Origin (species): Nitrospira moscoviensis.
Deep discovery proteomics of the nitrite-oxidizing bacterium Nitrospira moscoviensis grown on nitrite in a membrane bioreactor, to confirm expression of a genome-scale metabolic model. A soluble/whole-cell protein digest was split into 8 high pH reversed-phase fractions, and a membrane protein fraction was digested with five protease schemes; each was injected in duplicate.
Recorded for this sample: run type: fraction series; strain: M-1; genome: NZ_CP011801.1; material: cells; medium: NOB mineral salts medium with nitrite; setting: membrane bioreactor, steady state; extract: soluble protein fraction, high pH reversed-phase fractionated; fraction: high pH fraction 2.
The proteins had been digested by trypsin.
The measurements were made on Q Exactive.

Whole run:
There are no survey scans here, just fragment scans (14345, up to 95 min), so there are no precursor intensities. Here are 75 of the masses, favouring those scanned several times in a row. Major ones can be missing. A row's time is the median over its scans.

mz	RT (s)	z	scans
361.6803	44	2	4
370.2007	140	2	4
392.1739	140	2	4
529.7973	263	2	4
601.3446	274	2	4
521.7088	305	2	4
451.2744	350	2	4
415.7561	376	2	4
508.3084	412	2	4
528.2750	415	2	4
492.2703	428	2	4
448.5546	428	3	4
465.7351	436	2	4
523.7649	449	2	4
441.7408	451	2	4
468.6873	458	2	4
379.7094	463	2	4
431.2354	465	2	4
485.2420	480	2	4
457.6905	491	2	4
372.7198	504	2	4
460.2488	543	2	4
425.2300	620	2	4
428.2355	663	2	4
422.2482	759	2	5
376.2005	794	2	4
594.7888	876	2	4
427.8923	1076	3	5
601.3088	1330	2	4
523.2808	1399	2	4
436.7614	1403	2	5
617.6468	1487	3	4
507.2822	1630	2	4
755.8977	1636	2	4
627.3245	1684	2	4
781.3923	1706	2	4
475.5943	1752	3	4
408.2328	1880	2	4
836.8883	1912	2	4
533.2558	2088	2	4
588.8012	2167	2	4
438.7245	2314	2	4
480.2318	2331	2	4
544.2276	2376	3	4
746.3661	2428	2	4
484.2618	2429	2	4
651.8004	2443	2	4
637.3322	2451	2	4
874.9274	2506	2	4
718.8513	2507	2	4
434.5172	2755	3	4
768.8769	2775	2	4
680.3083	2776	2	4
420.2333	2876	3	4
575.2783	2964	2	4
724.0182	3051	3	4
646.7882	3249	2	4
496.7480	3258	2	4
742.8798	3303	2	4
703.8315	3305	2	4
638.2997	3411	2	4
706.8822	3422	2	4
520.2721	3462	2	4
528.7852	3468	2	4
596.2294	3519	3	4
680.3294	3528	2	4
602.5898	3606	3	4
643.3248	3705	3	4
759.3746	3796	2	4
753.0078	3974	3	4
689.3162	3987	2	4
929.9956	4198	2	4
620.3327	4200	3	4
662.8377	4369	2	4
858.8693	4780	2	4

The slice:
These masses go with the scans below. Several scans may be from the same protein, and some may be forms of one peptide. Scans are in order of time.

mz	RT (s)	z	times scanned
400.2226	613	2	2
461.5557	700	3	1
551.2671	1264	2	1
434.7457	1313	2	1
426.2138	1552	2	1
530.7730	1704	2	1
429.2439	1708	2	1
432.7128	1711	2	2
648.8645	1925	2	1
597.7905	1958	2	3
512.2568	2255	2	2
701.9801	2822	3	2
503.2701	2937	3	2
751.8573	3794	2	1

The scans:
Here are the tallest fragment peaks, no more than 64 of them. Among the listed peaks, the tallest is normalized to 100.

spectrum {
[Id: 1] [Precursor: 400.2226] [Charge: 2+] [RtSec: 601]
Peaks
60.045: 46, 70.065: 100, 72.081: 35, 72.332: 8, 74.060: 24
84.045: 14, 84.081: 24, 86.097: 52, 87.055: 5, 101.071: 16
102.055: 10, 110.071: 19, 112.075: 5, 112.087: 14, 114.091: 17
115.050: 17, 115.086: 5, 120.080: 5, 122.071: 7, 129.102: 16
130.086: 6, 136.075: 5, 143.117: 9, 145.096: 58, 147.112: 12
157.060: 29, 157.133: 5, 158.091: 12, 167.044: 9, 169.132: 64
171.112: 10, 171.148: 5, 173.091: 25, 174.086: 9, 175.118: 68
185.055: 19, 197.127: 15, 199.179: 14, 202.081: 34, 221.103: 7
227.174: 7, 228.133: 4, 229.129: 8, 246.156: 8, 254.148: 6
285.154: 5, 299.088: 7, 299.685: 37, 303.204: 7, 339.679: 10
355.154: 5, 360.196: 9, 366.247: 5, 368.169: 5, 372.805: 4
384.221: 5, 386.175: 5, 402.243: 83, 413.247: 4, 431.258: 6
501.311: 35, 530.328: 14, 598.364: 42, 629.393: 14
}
Ion assignments:
60.045	a1+
70.065	P immonium
72.081	V immonium
87.055	N immonium
112.087	R-NH3 immonium
143.117	internal-VA-CO
158.091	y1-NH3+
169.132	internal-PV-CO
171.112	internal-VA
174.086	a2+
175.118	y1+
185.055	b2-NH3+
197.127	internal-PV
202.081	b2+
228.133	internal-GVA
229.129	y2-NH3+
246.156	y2+
254.148	internal-PVG
299.685	y6++
402.243	y4+
501.311	y5+
598.364	y6+
Proposed sequence: SNPVGVAR - 0.99
Source protein: Uncharacterized protein (NITMOv2_0519, A0A0K2G7Q4)

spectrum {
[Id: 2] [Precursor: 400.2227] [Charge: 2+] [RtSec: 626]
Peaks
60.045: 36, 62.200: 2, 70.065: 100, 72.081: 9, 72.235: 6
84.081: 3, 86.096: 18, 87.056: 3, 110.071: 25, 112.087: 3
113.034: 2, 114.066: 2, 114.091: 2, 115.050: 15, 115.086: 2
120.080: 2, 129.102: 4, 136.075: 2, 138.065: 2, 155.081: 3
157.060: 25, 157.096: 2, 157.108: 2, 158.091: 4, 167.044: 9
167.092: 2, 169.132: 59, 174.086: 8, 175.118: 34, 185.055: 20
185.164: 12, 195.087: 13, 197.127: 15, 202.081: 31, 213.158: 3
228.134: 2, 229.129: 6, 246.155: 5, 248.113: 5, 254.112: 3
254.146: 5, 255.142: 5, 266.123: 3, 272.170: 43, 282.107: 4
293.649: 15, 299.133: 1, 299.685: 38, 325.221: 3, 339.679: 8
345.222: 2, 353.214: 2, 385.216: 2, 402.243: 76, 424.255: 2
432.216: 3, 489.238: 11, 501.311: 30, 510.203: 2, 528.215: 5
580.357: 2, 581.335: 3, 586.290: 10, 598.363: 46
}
The same precursor as scan 1 and at about the same time. The peaks in common include scan 1's b2+, y1+, y2+, y4+, y5+, y6+ and y6++.
Ion assignments:
60.045	a1+
70.065	P immonium
72.081	V immonium
87.056	N immonium
112.087	R-NH3 immonium
129.102	internal-VG-CO
157.096	internal-VG
157.108	y1-H2O+
158.091	y1-NH3+
169.132	internal-PV-CO
174.086	a2+
175.118	y1+
185.055	b2-NH3+
197.127	internal-PV
202.081	b2+
228.134	internal-GVA
229.129	y2-NH3+
246.155	y2+
254.146	internal-PVG
282.107	b3-NH3+
299.133	b3+
299.685	y6++
345.222	y3+
353.214	internal-PVGV
385.216	y4-NH3+
402.243	y4+
424.255	internal-PVGVA
501.311	y5+
581.335	y6-NH3+
598.363	y6+
Proposed sequence: SNPVGVAR - 0.99
Source protein: Uncharacterized protein (NITMOv2_0519, A0A0K2G7Q4)

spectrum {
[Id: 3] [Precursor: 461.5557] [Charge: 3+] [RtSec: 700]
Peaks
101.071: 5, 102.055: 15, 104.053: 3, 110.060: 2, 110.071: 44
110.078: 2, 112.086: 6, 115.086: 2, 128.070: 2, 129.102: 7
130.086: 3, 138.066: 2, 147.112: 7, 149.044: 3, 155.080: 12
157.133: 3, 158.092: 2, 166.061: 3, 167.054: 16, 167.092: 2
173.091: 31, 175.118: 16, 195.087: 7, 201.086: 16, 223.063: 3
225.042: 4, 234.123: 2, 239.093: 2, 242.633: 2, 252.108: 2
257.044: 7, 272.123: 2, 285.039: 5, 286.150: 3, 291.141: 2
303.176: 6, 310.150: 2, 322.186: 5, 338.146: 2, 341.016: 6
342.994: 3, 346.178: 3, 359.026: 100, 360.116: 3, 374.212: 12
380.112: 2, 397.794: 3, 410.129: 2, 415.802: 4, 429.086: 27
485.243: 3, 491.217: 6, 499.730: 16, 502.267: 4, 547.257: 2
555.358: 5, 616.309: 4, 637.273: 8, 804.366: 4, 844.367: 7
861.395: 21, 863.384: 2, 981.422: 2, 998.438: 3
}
Ion assignments:
101.071	Q immonium
102.055	E immonium
104.053	M immonium
110.071	H immonium
112.086	R-NH3 immonium
158.092	y1-NH3+
173.091	a2+
175.118	y1+
201.086	b2+
252.108	internal-HGG
272.123	b3+
286.150	y2-NH3+
303.176	y2+
322.186	internal-AIH
374.212	y3+
485.243	y4-NH3+
491.217	y9-NH3++
499.730	y9++
502.267	y4+
616.309	y5+
804.366	y7+
844.367	y8-NH3+
861.395	y8+
863.384	b9-H2O+
981.422	y9-NH3+
Proposed sequence: AEAIHGGMNQAQR - 0.99
Source protein: DEAD-box ATP-dependent RNA helicase RhpA (deaD, A0A0K2GCU7)

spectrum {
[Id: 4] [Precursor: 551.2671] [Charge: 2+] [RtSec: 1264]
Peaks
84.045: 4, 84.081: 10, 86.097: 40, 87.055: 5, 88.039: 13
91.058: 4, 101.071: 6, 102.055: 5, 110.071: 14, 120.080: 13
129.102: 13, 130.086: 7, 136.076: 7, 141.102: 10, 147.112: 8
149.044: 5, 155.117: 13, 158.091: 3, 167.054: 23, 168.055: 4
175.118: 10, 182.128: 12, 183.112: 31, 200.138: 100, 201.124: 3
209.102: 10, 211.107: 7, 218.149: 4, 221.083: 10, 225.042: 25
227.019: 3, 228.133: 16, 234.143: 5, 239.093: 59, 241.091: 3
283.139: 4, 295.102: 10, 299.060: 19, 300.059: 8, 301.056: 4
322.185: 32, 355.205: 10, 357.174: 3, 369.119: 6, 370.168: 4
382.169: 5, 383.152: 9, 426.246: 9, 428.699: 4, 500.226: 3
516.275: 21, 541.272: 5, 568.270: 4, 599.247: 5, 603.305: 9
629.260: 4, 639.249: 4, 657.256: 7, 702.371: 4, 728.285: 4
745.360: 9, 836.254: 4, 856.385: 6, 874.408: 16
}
Ion assignments:
84.045	E-H2O immonium
84.081	K-NH3 immonium
86.097	L/I immonium
87.055	a1+
88.039	D immonium
102.055	E immonium
110.071	H immonium
120.080	F immonium
129.102	y1-H2O+
130.086	y1-NH3+
147.112	y1+
200.138	a2+
201.124	y2-NH3+
211.107	b2-NH3+
218.149	y2+
228.133	b2+
355.205	y3+
357.174	b3+
426.246	y4+
428.699	y8-H2O++
541.272	y5+
745.360	y7+
856.385	y8-H2O+
874.408	y8+
Proposed sequence: NIEGFDAHAK - 0.99
Source protein: Histidinol dehydrogenase (hisD, A0A0K2G8J1)

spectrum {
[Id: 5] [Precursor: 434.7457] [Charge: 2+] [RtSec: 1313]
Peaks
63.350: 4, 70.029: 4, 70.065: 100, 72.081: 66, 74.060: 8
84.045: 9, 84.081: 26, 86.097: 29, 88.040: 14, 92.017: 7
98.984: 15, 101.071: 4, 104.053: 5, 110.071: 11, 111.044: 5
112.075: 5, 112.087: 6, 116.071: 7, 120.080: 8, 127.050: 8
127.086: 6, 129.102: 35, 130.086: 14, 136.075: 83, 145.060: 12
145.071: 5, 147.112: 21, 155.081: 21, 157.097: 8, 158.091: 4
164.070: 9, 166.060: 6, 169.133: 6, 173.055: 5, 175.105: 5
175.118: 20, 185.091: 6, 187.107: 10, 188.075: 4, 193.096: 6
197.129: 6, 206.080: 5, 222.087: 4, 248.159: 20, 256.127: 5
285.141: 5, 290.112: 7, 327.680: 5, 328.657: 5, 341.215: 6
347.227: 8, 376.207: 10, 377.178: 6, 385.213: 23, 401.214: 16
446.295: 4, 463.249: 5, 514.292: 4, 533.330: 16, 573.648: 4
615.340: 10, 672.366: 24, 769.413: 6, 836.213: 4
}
Ion assignments:
70.065	P immonium
72.081	V immonium
74.060	T immonium
84.045	E-H2O immonium
86.097	L/I immonium
112.087	R-NH3 immonium
158.091	y1-NH3+
169.133	a2+
175.118	y1+
197.129	b2+
256.127	internal-PGT
327.680	y6-H2O++
376.207	y7-H2O++
385.213	y7++
401.214	y3+
514.292	y4+
615.340	y5+
672.366	y6+
769.413	y7+
Proposed sequence: VPGTLPER - 0.99
Source protein: L-lysine 2,3-aminomutase (kamA, A0A0K2GHN2)

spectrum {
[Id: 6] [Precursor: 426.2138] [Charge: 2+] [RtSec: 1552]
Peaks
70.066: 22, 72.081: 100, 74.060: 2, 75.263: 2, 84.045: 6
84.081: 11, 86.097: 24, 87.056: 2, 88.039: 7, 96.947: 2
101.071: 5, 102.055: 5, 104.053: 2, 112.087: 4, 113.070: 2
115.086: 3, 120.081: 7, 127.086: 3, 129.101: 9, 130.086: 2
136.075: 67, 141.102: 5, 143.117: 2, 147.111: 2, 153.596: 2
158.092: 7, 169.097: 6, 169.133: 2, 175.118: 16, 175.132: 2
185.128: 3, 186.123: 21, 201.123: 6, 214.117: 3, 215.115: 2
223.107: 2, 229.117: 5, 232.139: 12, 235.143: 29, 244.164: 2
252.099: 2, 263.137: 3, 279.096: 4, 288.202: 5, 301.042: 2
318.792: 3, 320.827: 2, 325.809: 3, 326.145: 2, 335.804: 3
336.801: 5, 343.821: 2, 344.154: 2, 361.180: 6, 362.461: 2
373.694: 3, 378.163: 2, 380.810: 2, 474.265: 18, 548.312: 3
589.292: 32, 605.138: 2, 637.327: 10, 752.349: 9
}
Ion assignments:
72.081	V immonium
84.045	E-H2O immonium
86.097	L/I immonium
88.039	D immonium
102.055	E immonium
112.087	R-NH3 immonium
136.075	Y immonium
158.092	y1-NH3+
175.118	y1+
201.123	internal-DL-CO
215.115	y2-NH3+
229.117	internal-DL
232.139	y2+
235.143	a2+
263.137	b2+
279.096	internal-YD
344.154	y3-NH3+
361.180	y3+
378.163	b3+
474.265	y4+
589.292	y5+
752.349	y6+
Proposed sequence: VYDLEGR - 0.99
Source protein: Acetylornithine aminotransferase (argD, A0A0K2G7C3)

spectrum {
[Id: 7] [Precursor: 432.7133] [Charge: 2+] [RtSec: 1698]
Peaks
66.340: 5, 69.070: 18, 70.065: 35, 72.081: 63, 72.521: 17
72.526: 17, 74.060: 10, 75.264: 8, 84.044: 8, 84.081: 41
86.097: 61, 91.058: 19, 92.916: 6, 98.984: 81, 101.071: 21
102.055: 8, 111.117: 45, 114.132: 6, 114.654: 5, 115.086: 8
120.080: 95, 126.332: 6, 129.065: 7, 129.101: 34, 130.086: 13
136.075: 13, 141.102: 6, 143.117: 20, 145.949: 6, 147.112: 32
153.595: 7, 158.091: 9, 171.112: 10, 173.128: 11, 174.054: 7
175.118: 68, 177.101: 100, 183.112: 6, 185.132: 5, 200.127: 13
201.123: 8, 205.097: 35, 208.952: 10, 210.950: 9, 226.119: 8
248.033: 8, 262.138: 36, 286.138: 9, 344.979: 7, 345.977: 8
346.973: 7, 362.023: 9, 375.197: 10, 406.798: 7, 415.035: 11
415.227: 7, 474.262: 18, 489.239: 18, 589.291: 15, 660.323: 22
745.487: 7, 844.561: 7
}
Ion assignments:
72.081	V immonium
84.044	E-H2O immonium
102.055	E immonium
120.080	F immonium
158.091	y1-NH3+
175.118	y1+
177.101	a2+
205.097	b2+
286.138	internal-ADV
375.197	y3+
474.262	y4+
589.291	y5+
660.323	y6+
Proposed sequence: GFADVAER - 0.99
Source protein: DEAD-box ATP-dependent RNA helicase RhpA (deaD, A0A0K2GCU7)

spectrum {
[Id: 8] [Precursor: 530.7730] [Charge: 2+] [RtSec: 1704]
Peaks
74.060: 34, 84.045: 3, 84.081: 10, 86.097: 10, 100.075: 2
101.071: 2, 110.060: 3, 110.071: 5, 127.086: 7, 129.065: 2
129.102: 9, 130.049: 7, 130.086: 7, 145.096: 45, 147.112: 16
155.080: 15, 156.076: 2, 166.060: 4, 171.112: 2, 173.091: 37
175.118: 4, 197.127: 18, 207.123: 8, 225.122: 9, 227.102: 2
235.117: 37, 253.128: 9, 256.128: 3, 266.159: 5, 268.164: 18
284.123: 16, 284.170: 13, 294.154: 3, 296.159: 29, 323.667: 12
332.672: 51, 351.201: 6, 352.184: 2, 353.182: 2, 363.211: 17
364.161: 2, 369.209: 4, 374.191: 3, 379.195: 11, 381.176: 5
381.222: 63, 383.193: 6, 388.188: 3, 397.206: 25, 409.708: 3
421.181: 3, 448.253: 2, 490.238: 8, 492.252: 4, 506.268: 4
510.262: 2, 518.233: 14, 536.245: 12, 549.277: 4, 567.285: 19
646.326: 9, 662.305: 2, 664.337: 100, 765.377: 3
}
Ion assignments:
74.060	T immonium
84.045	a1+
84.081	K-NH3 immonium
86.097	L/I immonium
101.071	Q immonium
110.071	H immonium
127.086	internal-PG-CO
129.102	y1-H2O+
130.086	y1-NH3+
145.096	internal-AT-CO
147.112	y1+
155.080	internal-PG
173.091	internal-AT
197.127	a2+
207.123	internal-PH-CO
225.122	b2+
227.102	internal-EP
235.117	internal-PH
256.128	internal-TPG
266.159	y2-H2O+
268.164	a3+
284.123	internal-PGE
284.170	y2+
296.159	b3+
323.667	y6-H2O++
332.672	y6++
363.211	y3-H2O+
364.161	internal-EPH
369.209	a4+
374.191	y7-H2O++
379.195	b4-H2O+
381.176	internal-PGEP
381.222	y3+
383.193	y7++
397.206	b4+
409.708	y8-H2O++
421.181	internal-GEPH
492.252	y4-H2O+
510.262	y4+
518.233	internal-PGEPH
549.277	y5-H2O+
567.285	y5+
646.326	y6-H2O+
662.305	b7-H2O+
664.337	y6+
765.377	y7+
Proposed sequence: (-17.03)-QLATPGEPHK - 0.99
Source protein: DUF1579 domain-containing protein (NITMOv2_0449, A0A0K2G7H0)

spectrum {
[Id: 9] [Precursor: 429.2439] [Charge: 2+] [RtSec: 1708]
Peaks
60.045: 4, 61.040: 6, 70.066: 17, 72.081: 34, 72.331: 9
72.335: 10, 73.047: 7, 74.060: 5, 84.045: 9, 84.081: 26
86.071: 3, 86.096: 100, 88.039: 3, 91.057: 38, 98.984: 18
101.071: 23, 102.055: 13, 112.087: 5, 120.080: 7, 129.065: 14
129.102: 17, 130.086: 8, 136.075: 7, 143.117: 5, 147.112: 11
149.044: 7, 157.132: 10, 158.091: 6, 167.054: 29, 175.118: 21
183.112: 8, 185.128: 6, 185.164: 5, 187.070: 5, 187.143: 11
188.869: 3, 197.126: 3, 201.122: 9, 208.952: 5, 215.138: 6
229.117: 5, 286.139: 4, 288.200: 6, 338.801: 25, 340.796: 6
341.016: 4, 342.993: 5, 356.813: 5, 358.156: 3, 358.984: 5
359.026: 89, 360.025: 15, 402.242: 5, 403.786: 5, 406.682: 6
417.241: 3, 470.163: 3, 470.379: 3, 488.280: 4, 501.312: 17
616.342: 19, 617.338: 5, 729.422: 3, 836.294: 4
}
Ion assignments:
72.081	V immonium
84.045	Q-NH3 immonium
86.096	L/I immonium
88.039	D immonium
101.071	a2+
112.087	R-NH3 immonium
129.065	b2+
158.091	y1-NH3+
175.118	y1+
402.242	y3+
501.312	y4+
616.342	y5+
729.422	y6+
Proposed sequence: GALDVQVR - 0.99
Source protein: Malate dehydrogenase (Oxaloacetate-decarboxylating) (maeA, A0A0K2GC35)

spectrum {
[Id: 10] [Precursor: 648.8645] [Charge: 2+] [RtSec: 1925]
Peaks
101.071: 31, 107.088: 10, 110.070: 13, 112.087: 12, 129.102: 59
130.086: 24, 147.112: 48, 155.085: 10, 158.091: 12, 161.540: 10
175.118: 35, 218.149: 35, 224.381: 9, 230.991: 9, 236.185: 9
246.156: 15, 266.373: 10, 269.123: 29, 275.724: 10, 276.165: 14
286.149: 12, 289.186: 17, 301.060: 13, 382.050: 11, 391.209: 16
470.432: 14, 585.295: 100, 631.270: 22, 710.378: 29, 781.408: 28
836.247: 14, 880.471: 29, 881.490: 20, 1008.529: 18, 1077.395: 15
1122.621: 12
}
Ion assignments:
101.071	Q immonium
112.087	R-NH3 immonium
129.102	y1-H2O+
130.086	y1-NH3+
147.112	y1+
218.149	y2+
269.123	b2-NH3+
286.149	b2+
289.186	y3+
391.209	b7++
710.378	b6+
781.408	b7+
880.471	b8+
1008.529	b9+
Proposed sequence: ERPVLDAVQAAK - 0.99
Source protein: hydroxymethylpyrimidine kinase (thiD, A0A0K2G988)

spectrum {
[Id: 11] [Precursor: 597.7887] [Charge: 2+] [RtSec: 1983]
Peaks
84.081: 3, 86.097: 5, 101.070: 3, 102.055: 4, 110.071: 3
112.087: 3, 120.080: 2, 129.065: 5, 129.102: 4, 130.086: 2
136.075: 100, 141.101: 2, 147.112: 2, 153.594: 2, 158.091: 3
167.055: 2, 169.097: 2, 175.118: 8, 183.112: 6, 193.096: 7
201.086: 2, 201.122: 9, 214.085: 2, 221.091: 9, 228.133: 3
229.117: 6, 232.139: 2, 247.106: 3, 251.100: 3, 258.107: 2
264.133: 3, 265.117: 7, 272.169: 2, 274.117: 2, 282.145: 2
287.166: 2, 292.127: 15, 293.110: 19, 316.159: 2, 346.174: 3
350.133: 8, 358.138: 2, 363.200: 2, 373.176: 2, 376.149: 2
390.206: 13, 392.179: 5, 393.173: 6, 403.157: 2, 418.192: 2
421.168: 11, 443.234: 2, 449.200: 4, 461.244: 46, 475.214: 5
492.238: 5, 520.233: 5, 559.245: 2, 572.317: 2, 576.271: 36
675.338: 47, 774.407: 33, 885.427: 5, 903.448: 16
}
Ion assignments:
101.070	a2+
102.055	E immonium
112.087	R-NH3 immonium
129.065	b2+
136.075	Y immonium
158.091	y1-NH3+
175.118	y1+
193.096	internal-GY-CO
201.122	internal-EV-CO
221.091	internal-GY
229.117	internal-EV
232.139	y2+
264.133	a3+
265.117	internal-YE-CO
274.117	b3-H2O+
292.127	b3+
293.110	internal-YE
316.159	y3-NH3+
350.133	internal-GYE
373.176	y4-NH3+
390.206	y4+
392.179	internal-YEV
393.173	a4+
403.157	b4-H2O+
421.168	b4+
443.234	y5-H2O+
449.200	internal-GYEV
461.244	y5+
520.233	b5+
559.245	y6-NH3+
576.271	y6+
675.338	y7+
774.407	y8+
903.448	y9+
Proposed sequence: AGYEVVDAGTGR - 0.99
Source protein: Histidine kinase (NITMOv2_2557, A0A0K2GDE2)

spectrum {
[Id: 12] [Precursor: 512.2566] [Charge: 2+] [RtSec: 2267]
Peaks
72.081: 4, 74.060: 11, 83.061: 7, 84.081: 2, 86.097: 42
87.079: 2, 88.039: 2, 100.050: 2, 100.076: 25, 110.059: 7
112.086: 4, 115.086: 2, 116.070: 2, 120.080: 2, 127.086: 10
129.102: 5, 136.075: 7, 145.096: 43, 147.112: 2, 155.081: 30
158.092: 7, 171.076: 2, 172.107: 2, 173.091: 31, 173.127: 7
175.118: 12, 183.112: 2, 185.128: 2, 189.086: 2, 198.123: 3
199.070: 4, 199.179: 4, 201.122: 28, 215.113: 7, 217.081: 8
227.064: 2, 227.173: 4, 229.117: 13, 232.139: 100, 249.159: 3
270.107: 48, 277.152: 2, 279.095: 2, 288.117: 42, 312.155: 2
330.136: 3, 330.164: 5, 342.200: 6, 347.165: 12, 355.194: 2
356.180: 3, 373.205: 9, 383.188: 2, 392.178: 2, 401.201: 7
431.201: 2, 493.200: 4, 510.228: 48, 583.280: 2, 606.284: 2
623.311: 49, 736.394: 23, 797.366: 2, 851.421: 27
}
Ion assignments:
74.060	T immonium
86.097	L/I immonium
88.039	D immonium
112.086	R-NH3 immonium
136.075	Y immonium
145.096	a2+
155.081	b2-H2O+
158.092	y1-NH3+
173.091	b2+
175.118	y1+
189.086	internal-TD-CO
199.070	internal-TD-H2O
199.179	internal-LL-CO
201.122	internal-DL-CO
215.113	y2-NH3+
217.081	internal-TD
227.173	internal-LL
229.117	internal-DL
232.139	y2+
249.159	internal-LY-CO
270.107	b3-H2O+
277.152	internal-LY
279.095	internal-YD
288.117	b3+
312.155	y5++
330.136	y3-NH3+
330.164	internal-TDL
342.200	internal-DLL
347.165	y3+
373.205	a4+
383.188	b4-H2O+
392.178	internal-LYD
401.201	b4+
493.200	y4-NH3+
510.228	y4+
606.284	y5-NH3+
623.311	y5+
736.394	y6+
851.421	y7+
Proposed sequence: ATDLLYDGR - 0.99
Source protein: hydroxymethylpyrimidine kinase (thiD, A0A0K2G988)

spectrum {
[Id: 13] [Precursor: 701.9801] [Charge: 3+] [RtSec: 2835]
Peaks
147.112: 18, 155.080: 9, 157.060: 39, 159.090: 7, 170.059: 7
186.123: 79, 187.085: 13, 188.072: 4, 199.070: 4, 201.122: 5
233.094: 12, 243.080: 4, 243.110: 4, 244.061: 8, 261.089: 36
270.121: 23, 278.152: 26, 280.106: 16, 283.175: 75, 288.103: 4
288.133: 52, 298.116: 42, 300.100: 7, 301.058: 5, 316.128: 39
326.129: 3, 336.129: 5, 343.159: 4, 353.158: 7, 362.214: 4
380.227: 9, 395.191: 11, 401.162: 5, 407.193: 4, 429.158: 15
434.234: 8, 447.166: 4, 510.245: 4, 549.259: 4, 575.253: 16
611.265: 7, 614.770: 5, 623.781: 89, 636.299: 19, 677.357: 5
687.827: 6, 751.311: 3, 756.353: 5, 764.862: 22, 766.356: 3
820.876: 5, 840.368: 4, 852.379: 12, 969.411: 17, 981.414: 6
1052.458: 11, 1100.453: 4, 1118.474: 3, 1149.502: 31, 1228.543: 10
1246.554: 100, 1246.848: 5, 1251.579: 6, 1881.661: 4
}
Ion assignments:
147.112	y1+
155.080	internal-PG
159.090	W immonium
186.123	internal-GK
233.094	internal-ME-CO
243.080	internal-ME-H2O
261.089	internal-ME
278.152	y2+
283.175	internal-PGK
288.133	a2+
298.116	b2-H2O+
316.128	b2+
380.227	internal-PGKP
395.191	internal-PPAE
407.193	y3+
429.158	b3-H2O+
447.166	b3+
575.253	y11++
611.265	internal-PPAESE
614.770	y12-H2O++
623.781	y12++
636.299	y6+
687.827	y13++
756.353	y15-NH3++
764.862	y15++
820.876	y16-NH3++
840.368	b7-H2O+
852.379	y8+
981.414	y9+
1052.458	y10+
1149.502	y11+
1228.543	y12-H2O+
1246.554	y12+
Proposed sequence: EWMEPGKPPAESEGTAEMK - 0.99
Source protein: DUF1579 domain-containing protein (NITMOv2_0449, A0A0K2G7H0)

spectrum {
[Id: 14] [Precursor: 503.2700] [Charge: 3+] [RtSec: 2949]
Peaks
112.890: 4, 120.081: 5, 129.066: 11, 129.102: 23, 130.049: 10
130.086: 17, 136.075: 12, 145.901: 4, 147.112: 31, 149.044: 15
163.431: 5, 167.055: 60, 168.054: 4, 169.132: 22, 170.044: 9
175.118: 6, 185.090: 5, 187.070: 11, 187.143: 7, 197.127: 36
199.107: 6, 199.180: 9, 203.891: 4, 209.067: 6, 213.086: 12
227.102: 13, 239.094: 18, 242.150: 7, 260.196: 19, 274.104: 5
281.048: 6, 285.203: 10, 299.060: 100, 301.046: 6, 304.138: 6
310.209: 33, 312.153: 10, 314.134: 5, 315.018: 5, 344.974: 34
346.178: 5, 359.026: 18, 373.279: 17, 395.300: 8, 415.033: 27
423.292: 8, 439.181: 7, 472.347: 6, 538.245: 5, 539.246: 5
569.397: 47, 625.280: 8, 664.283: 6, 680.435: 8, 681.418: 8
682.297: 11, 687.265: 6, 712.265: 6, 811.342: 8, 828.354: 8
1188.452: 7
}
Ion assignments:
129.102	y1-H2O+
130.086	y1-NH3+
147.112	y1+
169.132	a2+
187.143	y3++
197.127	b2+
260.196	y2+
274.104	internal-ESG
285.203	y5++
310.209	internal-PVL
312.153	b3+
314.134	internal-PES
373.279	y3+
423.292	internal-PVLI
439.181	internal-PDPE
472.347	y4+
538.245	b5+
569.397	y5+
625.280	b6+
664.283	b7-H2O+
680.435	y6-NH3+
682.297	b7+
811.342	b8+
Proposed sequence: VPDPESGEQPVLIK - 0.98
Source protein: Uncharacterized protein (NITMOv2_0519, A0A0K2G7Q4)

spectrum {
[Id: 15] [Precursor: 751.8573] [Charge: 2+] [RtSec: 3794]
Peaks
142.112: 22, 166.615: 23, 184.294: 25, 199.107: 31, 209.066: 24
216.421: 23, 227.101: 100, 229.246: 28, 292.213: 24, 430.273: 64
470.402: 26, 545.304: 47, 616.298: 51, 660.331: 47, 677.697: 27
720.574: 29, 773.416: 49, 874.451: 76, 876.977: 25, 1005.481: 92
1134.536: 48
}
Ion assignments:
199.107	internal-PE-CO
227.101	internal-PE
430.273	y4+
545.304	y5+
616.298	y11++
660.331	y6+
773.416	y7+
874.451	y8+
1005.481	y9+
1134.536	y10+
Proposed sequence: EAAPEMTIDDALAR - 0.99
Source protein: Polynucleotide adenylyltransferase region (NITMOv2_3747, A0A0K2GGP4)

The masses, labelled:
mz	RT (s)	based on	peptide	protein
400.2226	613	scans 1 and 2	SNPVGVAR	Uncharacterized protein (A0A0K2G7Q4)
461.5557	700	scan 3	AEAIHGGMNQAQR	deaD
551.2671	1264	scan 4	NIEGFDAHAK	hisD
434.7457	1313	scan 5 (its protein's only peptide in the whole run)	VPGTLPER	kamA (rests on one peptide)
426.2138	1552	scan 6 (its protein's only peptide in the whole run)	VYDLEGR	argD (rests on one peptide)
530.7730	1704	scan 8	(-17.03)-QLATPGEPHK	DUF1579 domain-containing protein (A0A0K2G7H0)
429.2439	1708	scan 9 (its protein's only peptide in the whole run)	GALDVQVR	maeA (rests on one peptide)
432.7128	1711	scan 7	GFADVAER	deaD
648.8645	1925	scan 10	ERPVLDAVQAAK	thiD
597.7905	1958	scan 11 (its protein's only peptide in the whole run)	AGYEVVDAGTGR	Histidine kinase (A0A0K2GDE2) (rests on one peptide)
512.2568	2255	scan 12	ATDLLYDGR	thiD
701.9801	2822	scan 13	EWMEPGKPPAESEGTAEMK	DUF1579 domain-containing protein (A0A0K2G7H0)
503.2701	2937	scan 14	VPDPESGEQPVLIK	Uncharacterized protein (A0A0K2G7Q4)
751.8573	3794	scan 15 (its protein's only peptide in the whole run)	EAAPEMTIDDALAR	Polynucleotide adenylyltransferase region (A0A0K2GGP4) (rests on one peptide)

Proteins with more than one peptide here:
- Scans 1, 2 and 14: 2 peptides of Uncharacterized protein (NITMOv2_0519, A0A0K2G7Q4). These scans cover residues 123-136 and 297-304 of its 438 residues.
- Scans 3 and 7: 2 peptides of DEAD-box ATP-dependent RNA helicase RhpA (deaD, A0A0K2GCU7). These scans cover residues 288-300 and 418-425 of its 576 residues.
- Scans 8 and 13: 2 peptides of DUF1579 domain-containing protein (NITMOv2_0449, A0A0K2G7H0). These scans cover residues 42-51 and 66-84 of its 203 residues.
- Scans 10 and 12: 2 peptides of hydroxymethylpyrimidine kinase (thiD, A0A0K2G988). These scans cover residues 186-194 and 227-238 of its 266 residues.